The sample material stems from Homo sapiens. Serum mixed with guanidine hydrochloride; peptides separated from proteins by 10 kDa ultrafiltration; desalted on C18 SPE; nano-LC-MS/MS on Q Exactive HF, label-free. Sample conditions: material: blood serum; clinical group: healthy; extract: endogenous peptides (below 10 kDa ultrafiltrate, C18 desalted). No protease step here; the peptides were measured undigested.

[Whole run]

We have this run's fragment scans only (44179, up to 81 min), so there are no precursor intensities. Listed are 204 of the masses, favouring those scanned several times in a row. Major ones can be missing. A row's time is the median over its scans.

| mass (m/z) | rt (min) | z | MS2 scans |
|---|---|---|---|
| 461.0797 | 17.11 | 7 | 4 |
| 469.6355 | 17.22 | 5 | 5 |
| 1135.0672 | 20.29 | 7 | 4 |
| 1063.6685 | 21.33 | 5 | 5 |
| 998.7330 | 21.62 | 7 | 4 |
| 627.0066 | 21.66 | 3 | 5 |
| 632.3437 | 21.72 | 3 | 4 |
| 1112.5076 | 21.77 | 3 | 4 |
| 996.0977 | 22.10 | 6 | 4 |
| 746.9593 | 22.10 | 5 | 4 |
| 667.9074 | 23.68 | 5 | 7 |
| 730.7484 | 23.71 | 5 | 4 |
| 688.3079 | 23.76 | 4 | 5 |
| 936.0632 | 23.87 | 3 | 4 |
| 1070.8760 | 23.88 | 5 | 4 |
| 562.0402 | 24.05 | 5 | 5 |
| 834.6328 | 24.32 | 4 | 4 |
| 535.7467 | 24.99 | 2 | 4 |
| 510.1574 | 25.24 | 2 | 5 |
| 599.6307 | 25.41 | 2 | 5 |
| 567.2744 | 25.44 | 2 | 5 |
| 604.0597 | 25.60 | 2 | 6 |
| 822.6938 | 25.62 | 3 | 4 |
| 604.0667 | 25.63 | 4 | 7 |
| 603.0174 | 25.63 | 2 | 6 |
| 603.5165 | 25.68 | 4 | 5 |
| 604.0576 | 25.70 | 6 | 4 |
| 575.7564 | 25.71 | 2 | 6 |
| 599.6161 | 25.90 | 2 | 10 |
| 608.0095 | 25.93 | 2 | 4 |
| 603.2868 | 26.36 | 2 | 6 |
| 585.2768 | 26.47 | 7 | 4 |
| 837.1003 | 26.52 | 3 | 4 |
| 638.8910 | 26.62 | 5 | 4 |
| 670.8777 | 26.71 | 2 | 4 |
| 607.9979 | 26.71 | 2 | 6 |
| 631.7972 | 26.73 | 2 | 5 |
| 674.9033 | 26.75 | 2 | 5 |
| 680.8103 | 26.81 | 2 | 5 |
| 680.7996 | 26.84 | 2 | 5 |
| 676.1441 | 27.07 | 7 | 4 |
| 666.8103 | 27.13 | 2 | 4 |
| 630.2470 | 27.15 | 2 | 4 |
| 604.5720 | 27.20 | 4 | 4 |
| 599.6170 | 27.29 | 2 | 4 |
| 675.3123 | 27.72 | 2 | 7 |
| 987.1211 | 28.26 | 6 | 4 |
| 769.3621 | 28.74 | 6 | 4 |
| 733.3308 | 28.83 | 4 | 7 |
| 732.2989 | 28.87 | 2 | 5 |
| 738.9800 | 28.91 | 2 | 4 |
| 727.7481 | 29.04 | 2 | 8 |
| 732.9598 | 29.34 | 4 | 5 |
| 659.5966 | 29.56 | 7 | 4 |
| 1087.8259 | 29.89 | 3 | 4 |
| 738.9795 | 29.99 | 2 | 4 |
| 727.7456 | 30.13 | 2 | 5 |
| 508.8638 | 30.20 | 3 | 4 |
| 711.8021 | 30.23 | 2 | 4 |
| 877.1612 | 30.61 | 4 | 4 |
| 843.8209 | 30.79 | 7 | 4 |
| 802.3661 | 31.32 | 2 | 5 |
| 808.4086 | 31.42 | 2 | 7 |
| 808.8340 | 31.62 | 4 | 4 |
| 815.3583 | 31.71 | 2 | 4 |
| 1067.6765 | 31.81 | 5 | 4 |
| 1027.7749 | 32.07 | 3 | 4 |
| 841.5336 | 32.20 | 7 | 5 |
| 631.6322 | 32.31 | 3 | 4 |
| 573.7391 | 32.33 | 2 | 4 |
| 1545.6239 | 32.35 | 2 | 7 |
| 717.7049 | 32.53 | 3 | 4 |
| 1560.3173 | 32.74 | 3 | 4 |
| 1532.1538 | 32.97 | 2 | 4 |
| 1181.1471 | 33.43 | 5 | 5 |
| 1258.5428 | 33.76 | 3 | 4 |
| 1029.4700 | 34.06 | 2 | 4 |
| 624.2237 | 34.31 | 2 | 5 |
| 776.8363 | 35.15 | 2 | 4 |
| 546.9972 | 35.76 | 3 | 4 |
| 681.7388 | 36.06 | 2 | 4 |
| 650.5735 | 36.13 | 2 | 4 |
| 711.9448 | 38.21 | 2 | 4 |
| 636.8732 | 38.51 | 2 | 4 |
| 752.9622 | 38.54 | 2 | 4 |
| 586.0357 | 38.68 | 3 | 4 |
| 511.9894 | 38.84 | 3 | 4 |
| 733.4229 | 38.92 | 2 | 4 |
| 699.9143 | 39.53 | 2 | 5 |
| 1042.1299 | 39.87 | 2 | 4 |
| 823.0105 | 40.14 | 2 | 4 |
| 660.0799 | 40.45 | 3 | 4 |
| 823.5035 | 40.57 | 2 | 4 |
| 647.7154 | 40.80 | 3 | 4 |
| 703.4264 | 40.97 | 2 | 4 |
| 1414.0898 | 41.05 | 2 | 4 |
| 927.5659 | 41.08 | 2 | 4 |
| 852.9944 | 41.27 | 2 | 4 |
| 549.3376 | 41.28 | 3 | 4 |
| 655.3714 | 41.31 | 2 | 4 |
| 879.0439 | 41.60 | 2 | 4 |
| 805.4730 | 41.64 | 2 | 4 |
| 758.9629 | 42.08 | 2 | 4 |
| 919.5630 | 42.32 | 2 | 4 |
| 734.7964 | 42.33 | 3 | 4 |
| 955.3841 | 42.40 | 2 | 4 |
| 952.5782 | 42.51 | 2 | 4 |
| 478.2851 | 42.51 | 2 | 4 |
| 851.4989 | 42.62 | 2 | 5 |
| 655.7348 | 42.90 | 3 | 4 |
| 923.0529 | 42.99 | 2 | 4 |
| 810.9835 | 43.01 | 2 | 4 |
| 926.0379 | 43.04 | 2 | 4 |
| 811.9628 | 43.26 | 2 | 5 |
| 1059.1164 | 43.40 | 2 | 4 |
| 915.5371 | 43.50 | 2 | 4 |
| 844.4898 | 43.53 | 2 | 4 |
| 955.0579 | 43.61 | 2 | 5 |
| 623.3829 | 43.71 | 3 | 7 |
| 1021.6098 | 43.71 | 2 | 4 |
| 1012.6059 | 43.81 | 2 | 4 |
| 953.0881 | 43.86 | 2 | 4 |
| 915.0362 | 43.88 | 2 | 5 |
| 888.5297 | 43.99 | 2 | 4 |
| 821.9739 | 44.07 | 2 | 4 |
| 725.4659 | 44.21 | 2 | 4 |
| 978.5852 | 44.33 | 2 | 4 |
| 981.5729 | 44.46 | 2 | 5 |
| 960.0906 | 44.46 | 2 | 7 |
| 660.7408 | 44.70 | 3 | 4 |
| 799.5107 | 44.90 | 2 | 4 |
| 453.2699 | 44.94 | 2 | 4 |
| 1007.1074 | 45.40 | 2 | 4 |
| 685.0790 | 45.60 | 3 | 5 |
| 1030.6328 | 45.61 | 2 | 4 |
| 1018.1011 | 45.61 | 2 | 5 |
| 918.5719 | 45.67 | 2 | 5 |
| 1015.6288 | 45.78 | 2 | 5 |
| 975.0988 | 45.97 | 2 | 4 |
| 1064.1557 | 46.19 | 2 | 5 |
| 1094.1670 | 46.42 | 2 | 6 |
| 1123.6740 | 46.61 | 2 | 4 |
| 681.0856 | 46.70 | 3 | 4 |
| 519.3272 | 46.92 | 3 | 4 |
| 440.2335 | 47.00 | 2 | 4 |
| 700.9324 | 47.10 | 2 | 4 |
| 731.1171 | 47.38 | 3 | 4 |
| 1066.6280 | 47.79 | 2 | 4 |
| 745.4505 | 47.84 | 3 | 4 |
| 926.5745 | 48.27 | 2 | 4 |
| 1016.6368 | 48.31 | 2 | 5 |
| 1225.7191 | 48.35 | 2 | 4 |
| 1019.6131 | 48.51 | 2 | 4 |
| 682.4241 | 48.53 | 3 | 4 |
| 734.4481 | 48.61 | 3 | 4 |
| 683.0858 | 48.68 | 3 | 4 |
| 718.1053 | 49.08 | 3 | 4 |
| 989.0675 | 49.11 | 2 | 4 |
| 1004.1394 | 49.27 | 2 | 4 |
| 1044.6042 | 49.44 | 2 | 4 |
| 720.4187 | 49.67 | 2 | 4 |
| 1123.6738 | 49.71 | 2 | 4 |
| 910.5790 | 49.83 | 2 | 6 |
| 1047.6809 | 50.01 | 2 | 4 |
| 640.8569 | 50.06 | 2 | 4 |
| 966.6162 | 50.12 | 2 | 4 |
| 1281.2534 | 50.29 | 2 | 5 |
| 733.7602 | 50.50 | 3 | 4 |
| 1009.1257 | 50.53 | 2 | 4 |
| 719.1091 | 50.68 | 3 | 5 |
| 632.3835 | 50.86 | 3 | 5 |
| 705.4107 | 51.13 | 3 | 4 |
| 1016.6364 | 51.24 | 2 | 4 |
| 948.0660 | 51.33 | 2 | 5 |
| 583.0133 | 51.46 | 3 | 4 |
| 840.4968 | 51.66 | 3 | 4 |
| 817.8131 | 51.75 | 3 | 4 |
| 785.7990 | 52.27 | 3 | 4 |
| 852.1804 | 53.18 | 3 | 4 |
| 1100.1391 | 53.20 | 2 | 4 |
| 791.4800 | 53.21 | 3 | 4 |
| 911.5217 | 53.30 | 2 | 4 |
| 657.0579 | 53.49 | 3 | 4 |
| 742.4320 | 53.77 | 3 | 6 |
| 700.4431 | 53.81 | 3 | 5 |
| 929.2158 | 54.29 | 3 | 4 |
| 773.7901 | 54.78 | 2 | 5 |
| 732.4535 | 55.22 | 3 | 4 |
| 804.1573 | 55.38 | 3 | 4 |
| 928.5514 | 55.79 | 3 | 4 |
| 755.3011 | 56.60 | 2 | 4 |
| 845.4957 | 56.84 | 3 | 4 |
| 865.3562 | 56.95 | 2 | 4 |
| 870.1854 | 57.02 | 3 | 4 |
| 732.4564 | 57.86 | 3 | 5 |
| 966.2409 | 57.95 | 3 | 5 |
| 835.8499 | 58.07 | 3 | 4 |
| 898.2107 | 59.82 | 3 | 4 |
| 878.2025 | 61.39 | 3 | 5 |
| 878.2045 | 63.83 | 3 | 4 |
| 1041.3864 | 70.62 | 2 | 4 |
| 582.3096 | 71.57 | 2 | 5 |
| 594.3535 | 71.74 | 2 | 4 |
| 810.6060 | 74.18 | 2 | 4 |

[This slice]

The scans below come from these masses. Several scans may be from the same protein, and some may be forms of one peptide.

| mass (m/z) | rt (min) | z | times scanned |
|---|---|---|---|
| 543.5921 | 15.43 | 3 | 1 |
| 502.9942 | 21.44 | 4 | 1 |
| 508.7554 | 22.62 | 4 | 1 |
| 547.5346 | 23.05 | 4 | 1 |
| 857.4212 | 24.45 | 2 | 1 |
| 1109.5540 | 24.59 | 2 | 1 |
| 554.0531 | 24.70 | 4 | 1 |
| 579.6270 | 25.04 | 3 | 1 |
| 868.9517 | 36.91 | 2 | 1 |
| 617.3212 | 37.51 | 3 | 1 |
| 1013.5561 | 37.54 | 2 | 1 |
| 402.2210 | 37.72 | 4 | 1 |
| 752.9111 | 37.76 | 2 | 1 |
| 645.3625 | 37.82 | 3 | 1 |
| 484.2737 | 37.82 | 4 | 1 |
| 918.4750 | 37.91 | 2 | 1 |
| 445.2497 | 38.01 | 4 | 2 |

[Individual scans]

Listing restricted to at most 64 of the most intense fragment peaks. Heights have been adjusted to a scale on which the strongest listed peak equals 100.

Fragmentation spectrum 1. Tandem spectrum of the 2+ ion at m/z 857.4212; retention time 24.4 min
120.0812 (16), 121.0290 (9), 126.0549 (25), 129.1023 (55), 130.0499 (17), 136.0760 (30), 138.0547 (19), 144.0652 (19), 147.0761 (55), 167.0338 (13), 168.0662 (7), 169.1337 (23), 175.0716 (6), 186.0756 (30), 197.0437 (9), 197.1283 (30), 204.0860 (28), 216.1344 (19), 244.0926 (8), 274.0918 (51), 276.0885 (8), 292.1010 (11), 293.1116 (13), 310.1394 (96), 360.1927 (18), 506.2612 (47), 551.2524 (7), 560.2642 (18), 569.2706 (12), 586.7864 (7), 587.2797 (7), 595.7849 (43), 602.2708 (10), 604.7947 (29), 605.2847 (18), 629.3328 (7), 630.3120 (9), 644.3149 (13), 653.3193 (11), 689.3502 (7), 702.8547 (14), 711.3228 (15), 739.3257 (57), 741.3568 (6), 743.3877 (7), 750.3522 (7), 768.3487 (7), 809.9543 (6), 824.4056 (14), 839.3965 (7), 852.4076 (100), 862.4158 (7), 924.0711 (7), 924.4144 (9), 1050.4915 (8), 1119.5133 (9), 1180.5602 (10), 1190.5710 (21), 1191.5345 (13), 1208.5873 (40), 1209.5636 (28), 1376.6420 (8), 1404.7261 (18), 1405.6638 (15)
Ions assigned: 147.08 is y(1) +Q; 310.14 is y(2) +Y; 506.26 is y(4) +PV; 862.42 is y(8); 602.27 is b(5); 739.33 is b(6) +H; 852.41 is b(7) +I; 569.27 is b(10) 2+ +PTS; 1208.59 is b(11) +A; 604.79 is b(11) 2+; 653.32 is b(12) 2+ +P; 702.85 is b(13) 2+ +V; 130.05 is y(1)-NH3; 293.11 is y(2)-NH3; 560.26 is y(5)-NH3; 1119.51 is b(10)-H2O; 1190.57 is b(11)-H2O; 1191.53 is b(11)-NH3; 595.78 is b(11)-H2O 2+; 644.31 is b(12)-H2O 2+; 169.13 is internal-PV-CO; 197.13 is internal-PV; 360.19 is internal-PVY; 136.08 is imm Y
Top candidate: [-17.0265]-QQQPHHIPTSAPVYQ
Probability: 0.98
Protein: LIM and SH3 domain protein 1 (LASP1, Q14847)

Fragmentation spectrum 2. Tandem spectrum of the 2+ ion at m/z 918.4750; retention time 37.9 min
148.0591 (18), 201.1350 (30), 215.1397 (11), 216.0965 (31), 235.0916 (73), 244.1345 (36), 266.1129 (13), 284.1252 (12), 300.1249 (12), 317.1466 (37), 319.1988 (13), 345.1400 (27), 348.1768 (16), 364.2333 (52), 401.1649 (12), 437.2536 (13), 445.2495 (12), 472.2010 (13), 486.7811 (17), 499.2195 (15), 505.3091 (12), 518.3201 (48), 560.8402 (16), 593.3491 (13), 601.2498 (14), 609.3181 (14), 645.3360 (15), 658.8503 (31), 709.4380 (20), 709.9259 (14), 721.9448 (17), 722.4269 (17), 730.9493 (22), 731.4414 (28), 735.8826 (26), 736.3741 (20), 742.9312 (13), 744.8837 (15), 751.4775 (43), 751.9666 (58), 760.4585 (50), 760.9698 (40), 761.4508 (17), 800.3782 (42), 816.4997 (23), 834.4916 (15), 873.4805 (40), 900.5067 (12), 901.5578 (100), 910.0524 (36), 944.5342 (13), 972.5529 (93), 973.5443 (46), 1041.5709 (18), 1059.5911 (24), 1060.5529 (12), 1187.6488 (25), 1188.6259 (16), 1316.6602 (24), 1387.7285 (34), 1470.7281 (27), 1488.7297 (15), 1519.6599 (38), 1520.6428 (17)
Ions assigned: 148.06 is y(1) +E; 235.09 is y(2) +S; 348.18 is y(3) +L; 364.23 is b(3) +LLH; 873.48 is b(8); 437.25 is b(8) 2+; 972.55 is b(9) +V; 486.78 is b(9) 2+; 1059.59 is b(10) +S; 1187.65 is b(11) +Q; 1316.66 is b(12) +E; 658.85 is b(12) 2+; 1387.73 is b(13) +A; 744.88 is b(14) 2+ +T; 1041.57 is b(10)-H2O; 735.88 is b(14)-H2O 2+; 736.37 is b(14)-NH3 2+; 345.14 is internal-SQE
Top candidate: LLHPSPDLVSQEATLSE
Probability: 0.99
Protein: C-Maf-inducing protein (CMIP, Q8IY22)

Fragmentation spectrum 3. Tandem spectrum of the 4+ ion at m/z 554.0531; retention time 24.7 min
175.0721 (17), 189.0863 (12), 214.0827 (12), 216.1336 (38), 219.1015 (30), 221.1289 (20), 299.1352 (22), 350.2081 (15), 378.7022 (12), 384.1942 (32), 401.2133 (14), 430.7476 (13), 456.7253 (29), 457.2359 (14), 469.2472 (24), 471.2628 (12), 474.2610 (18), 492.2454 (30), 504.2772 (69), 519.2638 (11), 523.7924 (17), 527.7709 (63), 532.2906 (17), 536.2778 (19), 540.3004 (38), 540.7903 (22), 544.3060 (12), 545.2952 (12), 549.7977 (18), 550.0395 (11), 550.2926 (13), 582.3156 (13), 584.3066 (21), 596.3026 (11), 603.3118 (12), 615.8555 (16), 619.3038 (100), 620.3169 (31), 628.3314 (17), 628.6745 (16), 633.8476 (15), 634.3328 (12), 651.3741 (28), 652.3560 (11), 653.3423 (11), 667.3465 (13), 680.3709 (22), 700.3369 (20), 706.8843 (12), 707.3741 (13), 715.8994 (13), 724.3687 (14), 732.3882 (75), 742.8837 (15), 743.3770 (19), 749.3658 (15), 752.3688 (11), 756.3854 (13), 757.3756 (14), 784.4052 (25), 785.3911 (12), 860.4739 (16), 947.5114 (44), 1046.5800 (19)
Ions assigned: 504.28 is y(4); 619.30 is y(5) +D; 732.39 is y(6) +I; 860.47 is y(7) +K; 430.75 is y(7) 2+; 947.51 is y(8) +S; 474.26 is y(8) 2+; 1046.58 is y(9) +V; 523.79 is y(9) 2+; 615.86 is y(11) 2+ +AI; 651.37 is y(12) 2+ +A; 680.37 is y(19) 3+; 532.29 is y(20) 4+ +S; 175.07 is b(2) +SS; 784.41 is b(8); 456.73 is b(9) 2+ +Q; 492.25 is b(10) 2+ +A; 527.77 is b(11) 2+ +A; 584.31 is b(12) 2+ +I; 633.85 is b(13) 2+ +V; 706.88 is y(13)-NH3 2+; 214.08 is b(3)-H2O; 221.13 is b(5)-H2O 2+; 384.19 is b(8)-NH3 2+; 519.26 is b(11)-NH3 2+; 549.80 is p-NH3 4+; 189.09 is internal-ST; 216.13 is internal-KS
Top candidate: SSGVKSTHQAAIVSKIDSRLE
Probability: 0.99
Protein: Caldesmon (CALD1, Q05682)

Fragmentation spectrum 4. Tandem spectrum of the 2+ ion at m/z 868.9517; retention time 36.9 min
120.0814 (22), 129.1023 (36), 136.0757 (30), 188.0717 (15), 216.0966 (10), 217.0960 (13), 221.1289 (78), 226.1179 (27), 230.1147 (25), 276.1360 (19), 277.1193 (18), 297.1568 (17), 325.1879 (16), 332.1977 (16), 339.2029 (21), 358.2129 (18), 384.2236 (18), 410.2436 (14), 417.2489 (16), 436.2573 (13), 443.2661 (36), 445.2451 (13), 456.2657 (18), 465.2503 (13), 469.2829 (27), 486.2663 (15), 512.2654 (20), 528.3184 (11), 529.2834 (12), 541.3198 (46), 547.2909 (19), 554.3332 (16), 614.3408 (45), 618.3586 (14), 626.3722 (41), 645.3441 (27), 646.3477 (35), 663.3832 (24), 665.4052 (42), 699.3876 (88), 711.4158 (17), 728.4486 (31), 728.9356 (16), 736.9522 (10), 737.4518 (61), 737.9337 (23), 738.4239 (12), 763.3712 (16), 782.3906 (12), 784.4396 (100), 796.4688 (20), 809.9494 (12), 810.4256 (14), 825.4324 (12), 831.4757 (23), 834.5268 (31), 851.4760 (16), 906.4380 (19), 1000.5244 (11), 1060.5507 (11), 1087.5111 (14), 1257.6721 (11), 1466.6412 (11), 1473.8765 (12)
Ions assigned: 906.44 is y(8); 226.12 is b(2) +QP; 339.20 is b(3) +L; 436.26 is b(4) +P; 663.38 is b(6) +QV; 831.48 is b(8) +PA; 276.14 is y(2)-H2O; 277.12 is y(2)-NH3; 547.29 is b(5)-NH3; 120.08 is imm F
Top candidate: QPLPQVPAPAQSQTQF
Probability: 0.90
Protein: Zyxin (ZYX, Q15942)

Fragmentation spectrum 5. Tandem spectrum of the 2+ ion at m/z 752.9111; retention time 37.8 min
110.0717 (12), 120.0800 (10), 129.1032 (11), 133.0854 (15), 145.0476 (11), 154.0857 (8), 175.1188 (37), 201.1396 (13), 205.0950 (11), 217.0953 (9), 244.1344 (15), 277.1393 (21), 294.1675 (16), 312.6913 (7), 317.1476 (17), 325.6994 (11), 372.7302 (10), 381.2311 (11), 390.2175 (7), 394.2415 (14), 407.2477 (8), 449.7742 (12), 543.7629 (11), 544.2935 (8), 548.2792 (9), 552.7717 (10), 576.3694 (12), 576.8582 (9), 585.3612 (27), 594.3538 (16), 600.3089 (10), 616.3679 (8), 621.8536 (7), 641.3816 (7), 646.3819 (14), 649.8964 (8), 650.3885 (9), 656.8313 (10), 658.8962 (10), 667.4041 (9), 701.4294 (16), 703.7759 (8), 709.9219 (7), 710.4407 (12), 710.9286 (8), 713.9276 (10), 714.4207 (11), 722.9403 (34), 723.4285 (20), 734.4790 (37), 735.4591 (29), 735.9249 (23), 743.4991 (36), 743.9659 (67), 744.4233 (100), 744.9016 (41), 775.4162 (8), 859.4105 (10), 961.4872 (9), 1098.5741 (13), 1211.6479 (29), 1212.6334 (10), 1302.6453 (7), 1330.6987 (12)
Ions assigned: 175.12 is y(1) +R; 646.38 is y(6); 775.42 is y(7) +E; 1098.57 is y(9) +HW; 1211.65 is y(10) +I; 294.17 is b(2) +HR; 407.25 is b(3) +I; 552.77 is b(9) 2+; 1330.70 is b(11) +LL; 277.14 is b(2)-NH3; 390.22 is b(3)-NH3; 543.76 is b(9)-H2O 2+; 600.31 is b(10)-H2O 2+; 110.07 is imm H
Top candidate: HRIHWESASLLR
Probability: 0.99
Protein: Complement C3 (C3, P01024)

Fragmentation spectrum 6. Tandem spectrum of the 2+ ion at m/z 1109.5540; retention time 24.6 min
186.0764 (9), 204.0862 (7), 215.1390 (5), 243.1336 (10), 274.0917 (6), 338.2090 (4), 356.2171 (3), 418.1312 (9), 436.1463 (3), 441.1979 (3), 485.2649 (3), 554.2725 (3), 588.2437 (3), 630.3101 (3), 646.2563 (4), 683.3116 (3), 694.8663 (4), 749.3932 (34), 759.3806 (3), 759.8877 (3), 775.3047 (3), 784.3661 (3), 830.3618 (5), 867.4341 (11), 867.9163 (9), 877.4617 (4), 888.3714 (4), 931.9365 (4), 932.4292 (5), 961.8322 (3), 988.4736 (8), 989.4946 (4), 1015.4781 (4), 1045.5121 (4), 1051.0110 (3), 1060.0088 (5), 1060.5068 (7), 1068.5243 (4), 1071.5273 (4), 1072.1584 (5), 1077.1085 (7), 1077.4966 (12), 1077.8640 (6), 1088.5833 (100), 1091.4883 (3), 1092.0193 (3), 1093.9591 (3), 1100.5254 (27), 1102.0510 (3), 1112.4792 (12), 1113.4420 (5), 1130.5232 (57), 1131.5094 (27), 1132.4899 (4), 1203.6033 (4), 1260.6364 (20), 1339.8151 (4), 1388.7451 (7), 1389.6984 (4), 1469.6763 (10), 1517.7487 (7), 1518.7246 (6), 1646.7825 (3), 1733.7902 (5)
Ions assigned: 749.39 is y(7); 1088.58 is y(10) +PNK; 1203.60 is y(11) +D; 1260.64 is y(12) +G; 1388.75 is y(13) +K; 694.87 is y(13) 2+; 1517.75 is y(14) +E; 759.38 is y(14) 2+; 1646.78 is y(15) +E; 867.43 is y(16) 2+ +S; 931.94 is y(17) 2+ +E; 988.47 is y(18) 2+ +L; 243.13 is b(2) +EI; 356.22 is b(3) +L; 485.26 is b(4) +E; 830.36 is b(7) +SEE; 1015.48 is b(9) +KG; 1130.52 is b(10) +D; 1051.01 is b(19) 2+; 338.21 is b(3)-H2O; 554.27 is b(5)-H2O; 683.31 is b(6)-H2O; 215.14 is a(2); 759.89 is y(14) 2+ 13C
Top candidate: EILESEEKGDPNKPSGFRSV
Probability: 0.99
Protein: PDZ and LIM domain protein 1 (PDLIM1, O00151)

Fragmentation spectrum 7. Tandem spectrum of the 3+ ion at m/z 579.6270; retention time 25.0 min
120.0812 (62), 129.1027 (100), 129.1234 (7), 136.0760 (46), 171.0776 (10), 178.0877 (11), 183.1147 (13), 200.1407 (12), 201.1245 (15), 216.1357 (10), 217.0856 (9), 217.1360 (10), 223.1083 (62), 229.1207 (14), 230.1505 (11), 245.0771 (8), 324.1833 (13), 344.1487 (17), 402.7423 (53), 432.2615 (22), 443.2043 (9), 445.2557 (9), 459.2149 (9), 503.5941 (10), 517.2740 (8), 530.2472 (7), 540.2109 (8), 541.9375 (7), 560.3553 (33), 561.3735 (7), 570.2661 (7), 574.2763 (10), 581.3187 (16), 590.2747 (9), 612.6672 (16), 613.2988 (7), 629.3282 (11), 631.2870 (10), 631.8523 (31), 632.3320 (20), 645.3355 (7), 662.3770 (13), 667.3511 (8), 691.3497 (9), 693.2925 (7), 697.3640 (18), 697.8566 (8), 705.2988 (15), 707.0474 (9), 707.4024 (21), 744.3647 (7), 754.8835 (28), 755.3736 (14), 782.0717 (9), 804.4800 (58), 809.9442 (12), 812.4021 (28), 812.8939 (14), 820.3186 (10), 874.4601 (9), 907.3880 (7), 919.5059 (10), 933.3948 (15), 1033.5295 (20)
Ions assigned: 432.26 is y(4); 560.36 is y(5) +K; 804.48 is y(7) +PF; 402.74 is y(7) 2+; 919.51 is y(8) +D; 1033.53 is y(9) +N; 517.27 is y(9) 2+; 581.32 is y(10) 2+ +K; 631.85 is y(11) 2+ +T; 697.36 is y(12) 2+ +M; 754.88 is y(13) 2+ +D; 503.59 is y(13) 3+; 812.40 is y(14) 2+ +D; 541.94 is y(14) 3+; 229.12 is b(2) +LD; 344.15 is b(3) +D; 933.39 is b(8); 201.12 is a(2); 200.14 is internal-KA; 230.15 is internal-TK; 120.08 is imm F
Top candidate: LDDMTKNDPFKARVS
Probability: 0.99
Protein: Zyxin (ZYX, Q15942)

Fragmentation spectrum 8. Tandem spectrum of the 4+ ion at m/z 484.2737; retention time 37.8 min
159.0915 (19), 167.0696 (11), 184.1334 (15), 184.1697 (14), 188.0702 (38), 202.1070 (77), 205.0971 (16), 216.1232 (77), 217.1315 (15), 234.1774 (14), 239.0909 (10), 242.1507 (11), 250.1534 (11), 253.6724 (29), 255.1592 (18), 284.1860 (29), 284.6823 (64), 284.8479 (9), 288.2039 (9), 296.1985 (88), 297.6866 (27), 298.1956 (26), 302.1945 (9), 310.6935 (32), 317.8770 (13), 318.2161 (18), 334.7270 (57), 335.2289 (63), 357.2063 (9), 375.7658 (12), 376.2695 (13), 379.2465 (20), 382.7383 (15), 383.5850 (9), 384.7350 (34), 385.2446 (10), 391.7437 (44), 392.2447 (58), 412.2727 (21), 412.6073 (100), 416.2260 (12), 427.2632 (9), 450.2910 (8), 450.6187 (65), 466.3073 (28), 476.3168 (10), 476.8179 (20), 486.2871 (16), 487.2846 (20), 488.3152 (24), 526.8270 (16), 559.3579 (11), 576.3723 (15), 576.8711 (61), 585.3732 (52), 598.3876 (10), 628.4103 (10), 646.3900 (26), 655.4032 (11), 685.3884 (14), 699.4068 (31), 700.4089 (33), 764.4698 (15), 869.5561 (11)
Ions assigned: 288.20 is y(2) +LR; 488.32 is y(4) +SL; 559.36 is y(5) +A; 646.39 is y(6) +S; 487.28 is b(8) 2+; 159.09 is imm W
Top candidate: SKITHRIHWESASLLR
Probability: 0.90
Protein: Complement C3 (C3, P01024)

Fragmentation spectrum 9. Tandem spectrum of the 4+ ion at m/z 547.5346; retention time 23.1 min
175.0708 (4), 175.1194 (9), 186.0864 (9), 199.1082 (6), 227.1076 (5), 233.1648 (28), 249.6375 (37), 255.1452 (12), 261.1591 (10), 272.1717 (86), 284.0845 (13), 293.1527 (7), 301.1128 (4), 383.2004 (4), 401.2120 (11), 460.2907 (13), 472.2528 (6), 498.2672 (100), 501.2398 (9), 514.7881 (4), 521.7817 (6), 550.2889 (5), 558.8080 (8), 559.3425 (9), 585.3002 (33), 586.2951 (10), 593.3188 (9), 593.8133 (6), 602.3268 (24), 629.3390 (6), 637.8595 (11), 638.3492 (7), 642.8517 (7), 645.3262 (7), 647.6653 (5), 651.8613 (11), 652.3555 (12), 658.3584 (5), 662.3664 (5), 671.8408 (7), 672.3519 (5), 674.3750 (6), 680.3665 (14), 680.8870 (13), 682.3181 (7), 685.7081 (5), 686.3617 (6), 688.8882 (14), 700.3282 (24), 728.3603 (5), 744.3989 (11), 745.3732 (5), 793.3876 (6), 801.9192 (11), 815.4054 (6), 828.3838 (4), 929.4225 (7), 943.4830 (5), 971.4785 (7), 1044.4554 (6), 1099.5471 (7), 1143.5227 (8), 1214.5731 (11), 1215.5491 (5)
Ions assigned: 175.12 is y(1) +R; 272.17 is y(2) +P; 401.21 is y(3) +E; 498.27 is y(4) +P; 249.64 is y(4) 2+; 585.30 is y(5) +S; 293.15 is y(5) 2+; 700.33 is y(6) +D; 828.38 is y(7) +Q; 261.16 is b(2) +FL; 460.29 is b(4) +KA; 674.38 is b(6) +VD; 558.81 is b(10) 2+; 602.33 is b(11) 2+ +S; 651.86 is b(12) 2+ +V; 680.37 is b(13) 2+ +G; 744.40 is b(14) 2+ +Q; 801.92 is b(15) 2+ +D; 255.15 is y(2)-NH3; 383.20 is y(3)-H2O; 682.32 is y(6)-H2O; 514.79 is b(9)-NH3 2+; 550.29 is b(10)-NH3 2+; 593.32 is b(11)-H2O 2+; 593.81 is b(11)-NH3 2+; 642.85 is b(12)-H2O 2+; 793.39 is b(15)-NH3 2+; 233.16 is a(2); 186.09 is internal-GQ; 301.11 is internal-GQD
Top candidate: FLKAVDTNRASVGQDSPEPR
Probability: 0.99
Protein: Plexin domain-containing protein 2 (PLXDC2, Q6UX71)

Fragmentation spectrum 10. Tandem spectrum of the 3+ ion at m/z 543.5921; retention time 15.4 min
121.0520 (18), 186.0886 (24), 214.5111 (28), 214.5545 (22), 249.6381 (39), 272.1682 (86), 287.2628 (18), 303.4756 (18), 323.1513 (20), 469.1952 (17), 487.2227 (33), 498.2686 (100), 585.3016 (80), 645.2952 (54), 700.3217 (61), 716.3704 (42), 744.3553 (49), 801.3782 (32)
Compared with scan 9, the neutral mass is about 558.35 Da lighter. Recurring here: that scan's y(2), y(4), y(4) 2+, y(5) and y(6). Moved by the same mass, divided by the ion's charge: scan 9's b(11) 2+ to 323.15 (b(6) 2+ here).
Ions assigned: 272.17 is y(2) +PR; 498.27 is y(4) +PE; 249.64 is y(4) 2+; 585.30 is y(5) +S; 700.32 is y(6) +D; 487.22 is b(4); 645.30 is b(6) +AS; 323.15 is b(6) 2+; 744.36 is b(7) +V; 801.38 is b(8) +G; 716.37 is a(7); 186.09 is internal-GQ
Top candidate: DTNRASVGQDSPEPR
Probability: 0.99
Protein: Plexin domain-containing protein 2 (PLXDC2, Q6UX71)

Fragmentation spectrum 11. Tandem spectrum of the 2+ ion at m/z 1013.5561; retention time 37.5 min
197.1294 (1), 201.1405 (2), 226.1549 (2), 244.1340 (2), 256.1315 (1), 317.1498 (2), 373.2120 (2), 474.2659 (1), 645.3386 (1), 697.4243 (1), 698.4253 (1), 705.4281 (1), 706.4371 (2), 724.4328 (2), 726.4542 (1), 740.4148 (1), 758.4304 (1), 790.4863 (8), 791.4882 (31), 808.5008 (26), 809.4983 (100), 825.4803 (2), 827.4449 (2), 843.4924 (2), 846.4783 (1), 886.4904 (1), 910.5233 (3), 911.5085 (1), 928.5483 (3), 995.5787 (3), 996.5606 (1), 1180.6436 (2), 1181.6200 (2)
Ions assigned: 373.21 is y(4); 846.48 is y(8); 256.13 is b(3) +SPA; 1180.64 is b(12)
Top candidate: SPAPAPKFSPVTPKFTPVAS
Probability: 0.60
Protein: Zyxin (ZYX, Q15942), if the peptide is right

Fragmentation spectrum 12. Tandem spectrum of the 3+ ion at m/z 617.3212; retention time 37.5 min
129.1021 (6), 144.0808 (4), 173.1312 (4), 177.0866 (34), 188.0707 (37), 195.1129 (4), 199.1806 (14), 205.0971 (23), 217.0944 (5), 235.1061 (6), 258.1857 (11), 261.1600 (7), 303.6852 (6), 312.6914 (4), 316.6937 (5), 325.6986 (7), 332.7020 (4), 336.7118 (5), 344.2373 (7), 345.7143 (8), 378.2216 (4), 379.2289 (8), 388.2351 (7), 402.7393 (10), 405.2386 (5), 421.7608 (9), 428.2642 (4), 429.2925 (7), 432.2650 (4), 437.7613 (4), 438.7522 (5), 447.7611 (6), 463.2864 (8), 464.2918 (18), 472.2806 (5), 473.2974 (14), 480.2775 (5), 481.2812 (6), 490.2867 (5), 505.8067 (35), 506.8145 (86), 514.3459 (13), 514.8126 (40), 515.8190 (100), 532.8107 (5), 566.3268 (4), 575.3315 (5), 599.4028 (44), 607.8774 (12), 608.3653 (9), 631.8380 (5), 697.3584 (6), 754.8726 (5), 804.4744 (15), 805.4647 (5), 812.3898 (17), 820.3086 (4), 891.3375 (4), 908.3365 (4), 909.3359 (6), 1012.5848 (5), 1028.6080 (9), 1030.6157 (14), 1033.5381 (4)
Compared with scan 7, the neutral mass is about 113.08 Da heavier. The peaks in common include that scan's y(4), y(7), y(7) 2+, y(9), y(11) 2+, y(12) 2+, y(13) 2+ and y(14) 2+.
Ions assigned: 432.27 is y(4); 804.47 is y(7) +PFK; 402.74 is y(7) 2+; 1033.54 is y(9) +ND; 631.84 is y(11) 2+ +TK; 697.36 is y(12) 2+ +M; 754.87 is y(13) 2+ +D; 812.39 is y(14) 2+ +D; 199.18 is a(2)
Top candidate: LLDDMTKNDPFKARVS
Probability: 0.90
Protein: Zyxin (ZYX, Q15942)

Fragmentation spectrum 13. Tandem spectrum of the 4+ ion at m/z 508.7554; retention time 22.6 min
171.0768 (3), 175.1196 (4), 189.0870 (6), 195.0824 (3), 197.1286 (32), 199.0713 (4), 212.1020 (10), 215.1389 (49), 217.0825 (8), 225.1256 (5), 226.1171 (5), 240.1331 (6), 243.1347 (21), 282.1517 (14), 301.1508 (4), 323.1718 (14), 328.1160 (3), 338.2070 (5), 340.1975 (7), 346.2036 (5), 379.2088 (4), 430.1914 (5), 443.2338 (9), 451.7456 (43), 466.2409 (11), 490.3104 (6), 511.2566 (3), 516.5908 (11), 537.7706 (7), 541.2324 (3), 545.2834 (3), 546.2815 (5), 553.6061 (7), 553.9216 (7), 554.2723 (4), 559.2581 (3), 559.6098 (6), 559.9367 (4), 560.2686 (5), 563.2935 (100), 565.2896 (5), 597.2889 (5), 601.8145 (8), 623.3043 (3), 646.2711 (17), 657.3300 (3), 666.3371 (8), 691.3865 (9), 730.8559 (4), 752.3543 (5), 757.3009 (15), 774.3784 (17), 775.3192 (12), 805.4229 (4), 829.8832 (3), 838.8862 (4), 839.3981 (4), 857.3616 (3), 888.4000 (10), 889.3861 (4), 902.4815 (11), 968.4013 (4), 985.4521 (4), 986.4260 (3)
Relative to scan 6, the neutral mass is about 186.10 Da lighter. Shared peaks include that scan's b(2). Shifted by that mass, divided by the ion's charge: that scan's y(7) to 563.29 (y(5) here), y(10) to 902.48 (y(8) here), y(13) 2+ to 601.81 (y(11) 2+ here), y(14) 2+ to 666.34 (y(12) 2+ here), y(16) 2+ to 774.38 (y(14) 2+ here).
Ions assigned: 175.12 is y(1) +R; 379.21 is y(3) +GF; 466.24 is y(4) +S; 563.29 is y(5) +P; 282.15 is y(5) 2+; 691.39 is y(6) +K; 346.20 is y(6) 2+; 805.42 is y(7) +N; 902.48 is y(8) +P; 451.75 is y(8) 2+; 537.77 is y(10) 2+ +GD; 601.81 is y(11) 2+ +K; 666.34 is y(12) 2+ +E; 730.86 is y(13) 2+ +E; 774.38 is y(14) 2+ +S; 516.59 is y(14) 3+; 838.89 is y(15) 2+ +E; 559.61 is y(15) 3+; 597.29 is y(16) 3+ +L; 243.13 is b(2) +EI; 545.28 is y(5)-H2O; 443.23 is y(8)-NH3 2+; 657.33 is y(12)-H2O 2+; 829.88 is y(15)-H2O 2+; 225.13 is b(2)-H2O; 338.21 is b(3)-H2O; 554.27 is b(5)-H2O; 215.14 is a(2); 189.09 is internal-ES-CO; 199.07 is internal-ES-H2O; 212.10 is internal-PN; 217.08 is internal-ES; 301.15 is internal-KGD; 340.20 is internal-PNK; 430.19 is internal-EKGD
Top candidate: EILESEEKGDPNKPSGFR
Probability: 0.99
Protein: PDZ and LIM domain protein 1 (PDLIM1, O00151)

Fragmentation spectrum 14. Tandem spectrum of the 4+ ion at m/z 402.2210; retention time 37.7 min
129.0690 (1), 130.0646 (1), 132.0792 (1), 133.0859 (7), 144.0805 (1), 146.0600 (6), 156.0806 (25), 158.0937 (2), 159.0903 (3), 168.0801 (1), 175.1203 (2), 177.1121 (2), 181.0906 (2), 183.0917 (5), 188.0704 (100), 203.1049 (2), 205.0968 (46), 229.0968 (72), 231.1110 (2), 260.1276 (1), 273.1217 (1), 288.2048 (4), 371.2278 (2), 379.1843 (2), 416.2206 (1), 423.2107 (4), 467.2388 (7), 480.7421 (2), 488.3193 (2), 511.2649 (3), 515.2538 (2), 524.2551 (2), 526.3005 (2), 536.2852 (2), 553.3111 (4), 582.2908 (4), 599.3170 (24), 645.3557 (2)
Ions assigned: 175.12 is y(1) +R; 288.20 is y(2) +L; 488.32 is y(4) +SL; 645.36 is b(5); 416.22 is b(6) 2+ +W; 480.74 is b(7) 2+ +E; 524.26 is b(8) 2+ +S; 158.09 is y(1)-NH3; 515.25 is b(8)-H2O 2+; 159.09 is imm W
Top candidate: THRIHWESASLLR
Probability: 0.90
Protein: Complement C3 (C3, P01024)

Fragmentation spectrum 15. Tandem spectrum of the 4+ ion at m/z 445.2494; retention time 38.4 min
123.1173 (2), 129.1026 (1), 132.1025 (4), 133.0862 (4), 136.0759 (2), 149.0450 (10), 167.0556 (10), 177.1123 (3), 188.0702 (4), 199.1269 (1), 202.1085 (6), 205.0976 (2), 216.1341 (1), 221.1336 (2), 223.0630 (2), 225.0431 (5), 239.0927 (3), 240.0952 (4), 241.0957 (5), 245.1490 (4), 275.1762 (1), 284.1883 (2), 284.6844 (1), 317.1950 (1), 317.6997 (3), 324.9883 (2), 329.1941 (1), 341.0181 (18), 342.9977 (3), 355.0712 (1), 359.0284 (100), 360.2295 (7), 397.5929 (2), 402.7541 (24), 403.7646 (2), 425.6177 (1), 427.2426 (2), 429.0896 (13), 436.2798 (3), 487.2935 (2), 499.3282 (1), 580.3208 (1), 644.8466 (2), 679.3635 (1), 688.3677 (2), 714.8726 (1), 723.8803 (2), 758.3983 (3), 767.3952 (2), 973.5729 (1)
Ions assigned: 132.10 is y(1) +L; 216.13 is b(2) +SK; 973.57 is b(8); 487.29 is b(8) 2+; 580.32 is b(9) 2+ +W; 644.85 is b(10) 2+ +E; 688.37 is b(11) 2+ +S; 723.88 is b(12) 2+ +A; 767.40 is b(13) 2+ +S; 679.36 is b(11)-H2O 2+; 714.87 is b(12)-H2O 2+; 758.40 is b(13)-H2O 2+
Top candidate: SKITHRIHWESASLL
Probability: 0.90
Protein: Complement C3 (C3, P01024)

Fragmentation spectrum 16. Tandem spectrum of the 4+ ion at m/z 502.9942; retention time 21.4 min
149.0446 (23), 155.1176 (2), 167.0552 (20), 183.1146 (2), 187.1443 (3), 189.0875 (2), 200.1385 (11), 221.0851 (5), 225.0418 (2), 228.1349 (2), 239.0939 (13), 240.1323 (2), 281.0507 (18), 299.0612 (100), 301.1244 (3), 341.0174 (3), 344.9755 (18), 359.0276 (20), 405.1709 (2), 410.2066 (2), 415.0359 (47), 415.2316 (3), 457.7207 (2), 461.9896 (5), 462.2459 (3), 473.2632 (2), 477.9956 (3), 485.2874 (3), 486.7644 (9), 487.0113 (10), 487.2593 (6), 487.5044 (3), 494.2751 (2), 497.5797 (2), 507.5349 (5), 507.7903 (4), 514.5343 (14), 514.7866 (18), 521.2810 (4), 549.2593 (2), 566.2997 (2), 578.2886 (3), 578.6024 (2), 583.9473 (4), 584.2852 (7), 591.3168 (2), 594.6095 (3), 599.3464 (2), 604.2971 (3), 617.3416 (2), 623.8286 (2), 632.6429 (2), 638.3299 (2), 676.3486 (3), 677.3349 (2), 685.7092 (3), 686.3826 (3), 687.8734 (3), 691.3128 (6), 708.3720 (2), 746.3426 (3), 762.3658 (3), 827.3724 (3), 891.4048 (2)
Ions assigned: 604.30 is y(6); 691.31 is y(7) +S; 410.21 is y(8) 2+ +K; 827.37 is y(14) 2+; 891.40 is y(15) 2+ +K; 594.61 is y(15) 3+; 228.13 is b(2) +NI; 457.72 is b(7) 2+; 583.95 is b(14) 3+; 638.33 is b(5)-H2O; 200.14 is a(2); 584.29 is b(14) 3+ 13C
Top candidate: NIKYHEEFEKSRMGPSG
Probability: 0.90
Protein: LIM and SH3 domain protein 1 (LASP1, Q14847)

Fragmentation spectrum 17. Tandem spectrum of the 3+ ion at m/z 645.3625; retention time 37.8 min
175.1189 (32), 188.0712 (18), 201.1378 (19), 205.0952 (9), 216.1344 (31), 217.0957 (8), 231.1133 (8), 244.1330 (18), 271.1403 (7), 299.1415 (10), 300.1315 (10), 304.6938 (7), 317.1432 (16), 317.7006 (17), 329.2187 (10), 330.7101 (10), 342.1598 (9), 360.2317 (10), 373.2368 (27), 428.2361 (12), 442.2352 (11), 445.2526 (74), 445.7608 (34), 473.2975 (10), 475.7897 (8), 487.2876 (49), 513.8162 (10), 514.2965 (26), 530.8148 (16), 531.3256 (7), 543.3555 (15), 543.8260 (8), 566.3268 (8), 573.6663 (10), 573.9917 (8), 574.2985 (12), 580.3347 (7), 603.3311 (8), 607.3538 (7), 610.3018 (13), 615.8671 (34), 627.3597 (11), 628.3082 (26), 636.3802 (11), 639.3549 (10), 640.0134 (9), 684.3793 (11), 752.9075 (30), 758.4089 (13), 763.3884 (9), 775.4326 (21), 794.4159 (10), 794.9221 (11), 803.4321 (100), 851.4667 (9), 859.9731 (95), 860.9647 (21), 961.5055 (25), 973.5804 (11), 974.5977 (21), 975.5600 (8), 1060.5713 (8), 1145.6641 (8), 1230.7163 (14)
Compared with scan 15, the neutral mass is about 156.10 Da heavier. Shared peaks include that scan's b(2), b(8), b(8) 2+ and b(9) 2+.
Ions assigned: 175.12 is y(1) +R; 775.43 is y(7); 961.51 is y(8) +W; 684.38 is y(11) 2+ +RIH; 752.91 is y(12) 2+ +H; 803.43 is y(13) 2+ +T; 859.97 is y(14) 2+ +I; 216.13 is b(2) +SK; 329.22 is b(3) +I; 973.58 is b(8); 487.29 is b(8) 2+; 580.33 is b(9) 2+ +W; 758.41 is y(7)-NH3; 794.92 is y(13)-NH3 2+; 851.47 is y(14)-NH3 2+; 639.35 is p-H2O 3+
Top candidate: SKITHRIHWESASLLR
Probability: 0.90
Protein: Complement C3 (C3, P01024)

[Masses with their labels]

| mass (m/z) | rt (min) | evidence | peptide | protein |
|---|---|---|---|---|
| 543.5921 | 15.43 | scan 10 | DTNRASVGQDSPEPR | PLXDC2 |
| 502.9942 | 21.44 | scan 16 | NIKYHEEFEKSRMGPSG | LASP1 |
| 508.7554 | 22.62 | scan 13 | EILESEEKGDPNKPSGFR | PDLIM1 |
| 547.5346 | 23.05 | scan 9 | FLKAVDTNRASVGQDSPEPR | PLXDC2 |
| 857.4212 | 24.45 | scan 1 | [-17.0265]-QQQPHHIPTSAPVYQ | LASP1 |
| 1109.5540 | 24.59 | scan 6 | EILESEEKGDPNKPSGFRSV | PDLIM1 |
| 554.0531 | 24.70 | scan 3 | SSGVKSTHQAAIVSKIDSRLE | CALD1 |
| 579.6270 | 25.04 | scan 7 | LDDMTKNDPFKARVS | ZYX |
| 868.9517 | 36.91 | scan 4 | QPLPQVPAPAQSQTQF | ZYX |
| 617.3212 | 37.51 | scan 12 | LLDDMTKNDPFKARVS | ZYX |
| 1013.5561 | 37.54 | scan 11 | SPAPAPKFSPVTPKFTPVAS (uncertain) | ZYX, if the peptide is right |
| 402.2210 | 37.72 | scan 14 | THRIHWESASLLR | C3 |
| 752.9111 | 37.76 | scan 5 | HRIHWESASLLR | C3 |
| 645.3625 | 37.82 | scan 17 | SKITHRIHWESASLLR | C3 |
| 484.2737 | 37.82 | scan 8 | SKITHRIHWESASLLR | C3 |
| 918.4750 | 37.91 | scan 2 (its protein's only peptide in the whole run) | LLHPSPDLVSQEATLSE | CMIP (rests on one peptide) |
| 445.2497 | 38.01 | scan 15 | SKITHRIHWESASLL | C3 |

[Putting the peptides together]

- Scans 1 and 16: 2 peptides of LIM and SH3 domain protein 1 (LASP1, Q14847). These scans cover residues 119-135 and 158-172 of its 261 residues.
- Scans 4, 7 and 12: 3 peptides of Zyxin (ZYX, Q15942). These scans cover residues 154-169 and 207-222 of its 572 residues. Scan 11 may belong here too.
- Scans 5, 8, 14, 15 and 17: 4 peptides of Complement C3 (C3, P01024). These scans cover residues 1305-1320 of its 1663 residues.
- Scans 6 and 13: 2 peptides of PDZ and LIM domain protein 1 (PDLIM1, O00151). These scans cover residues 221-240 of its 329 residues.
- Scans 9 and 10: 2 peptides of Plexin domain-containing protein 2 (PLXDC2, Q6UX71). These scans cover residues 71-90 of its 529 residues.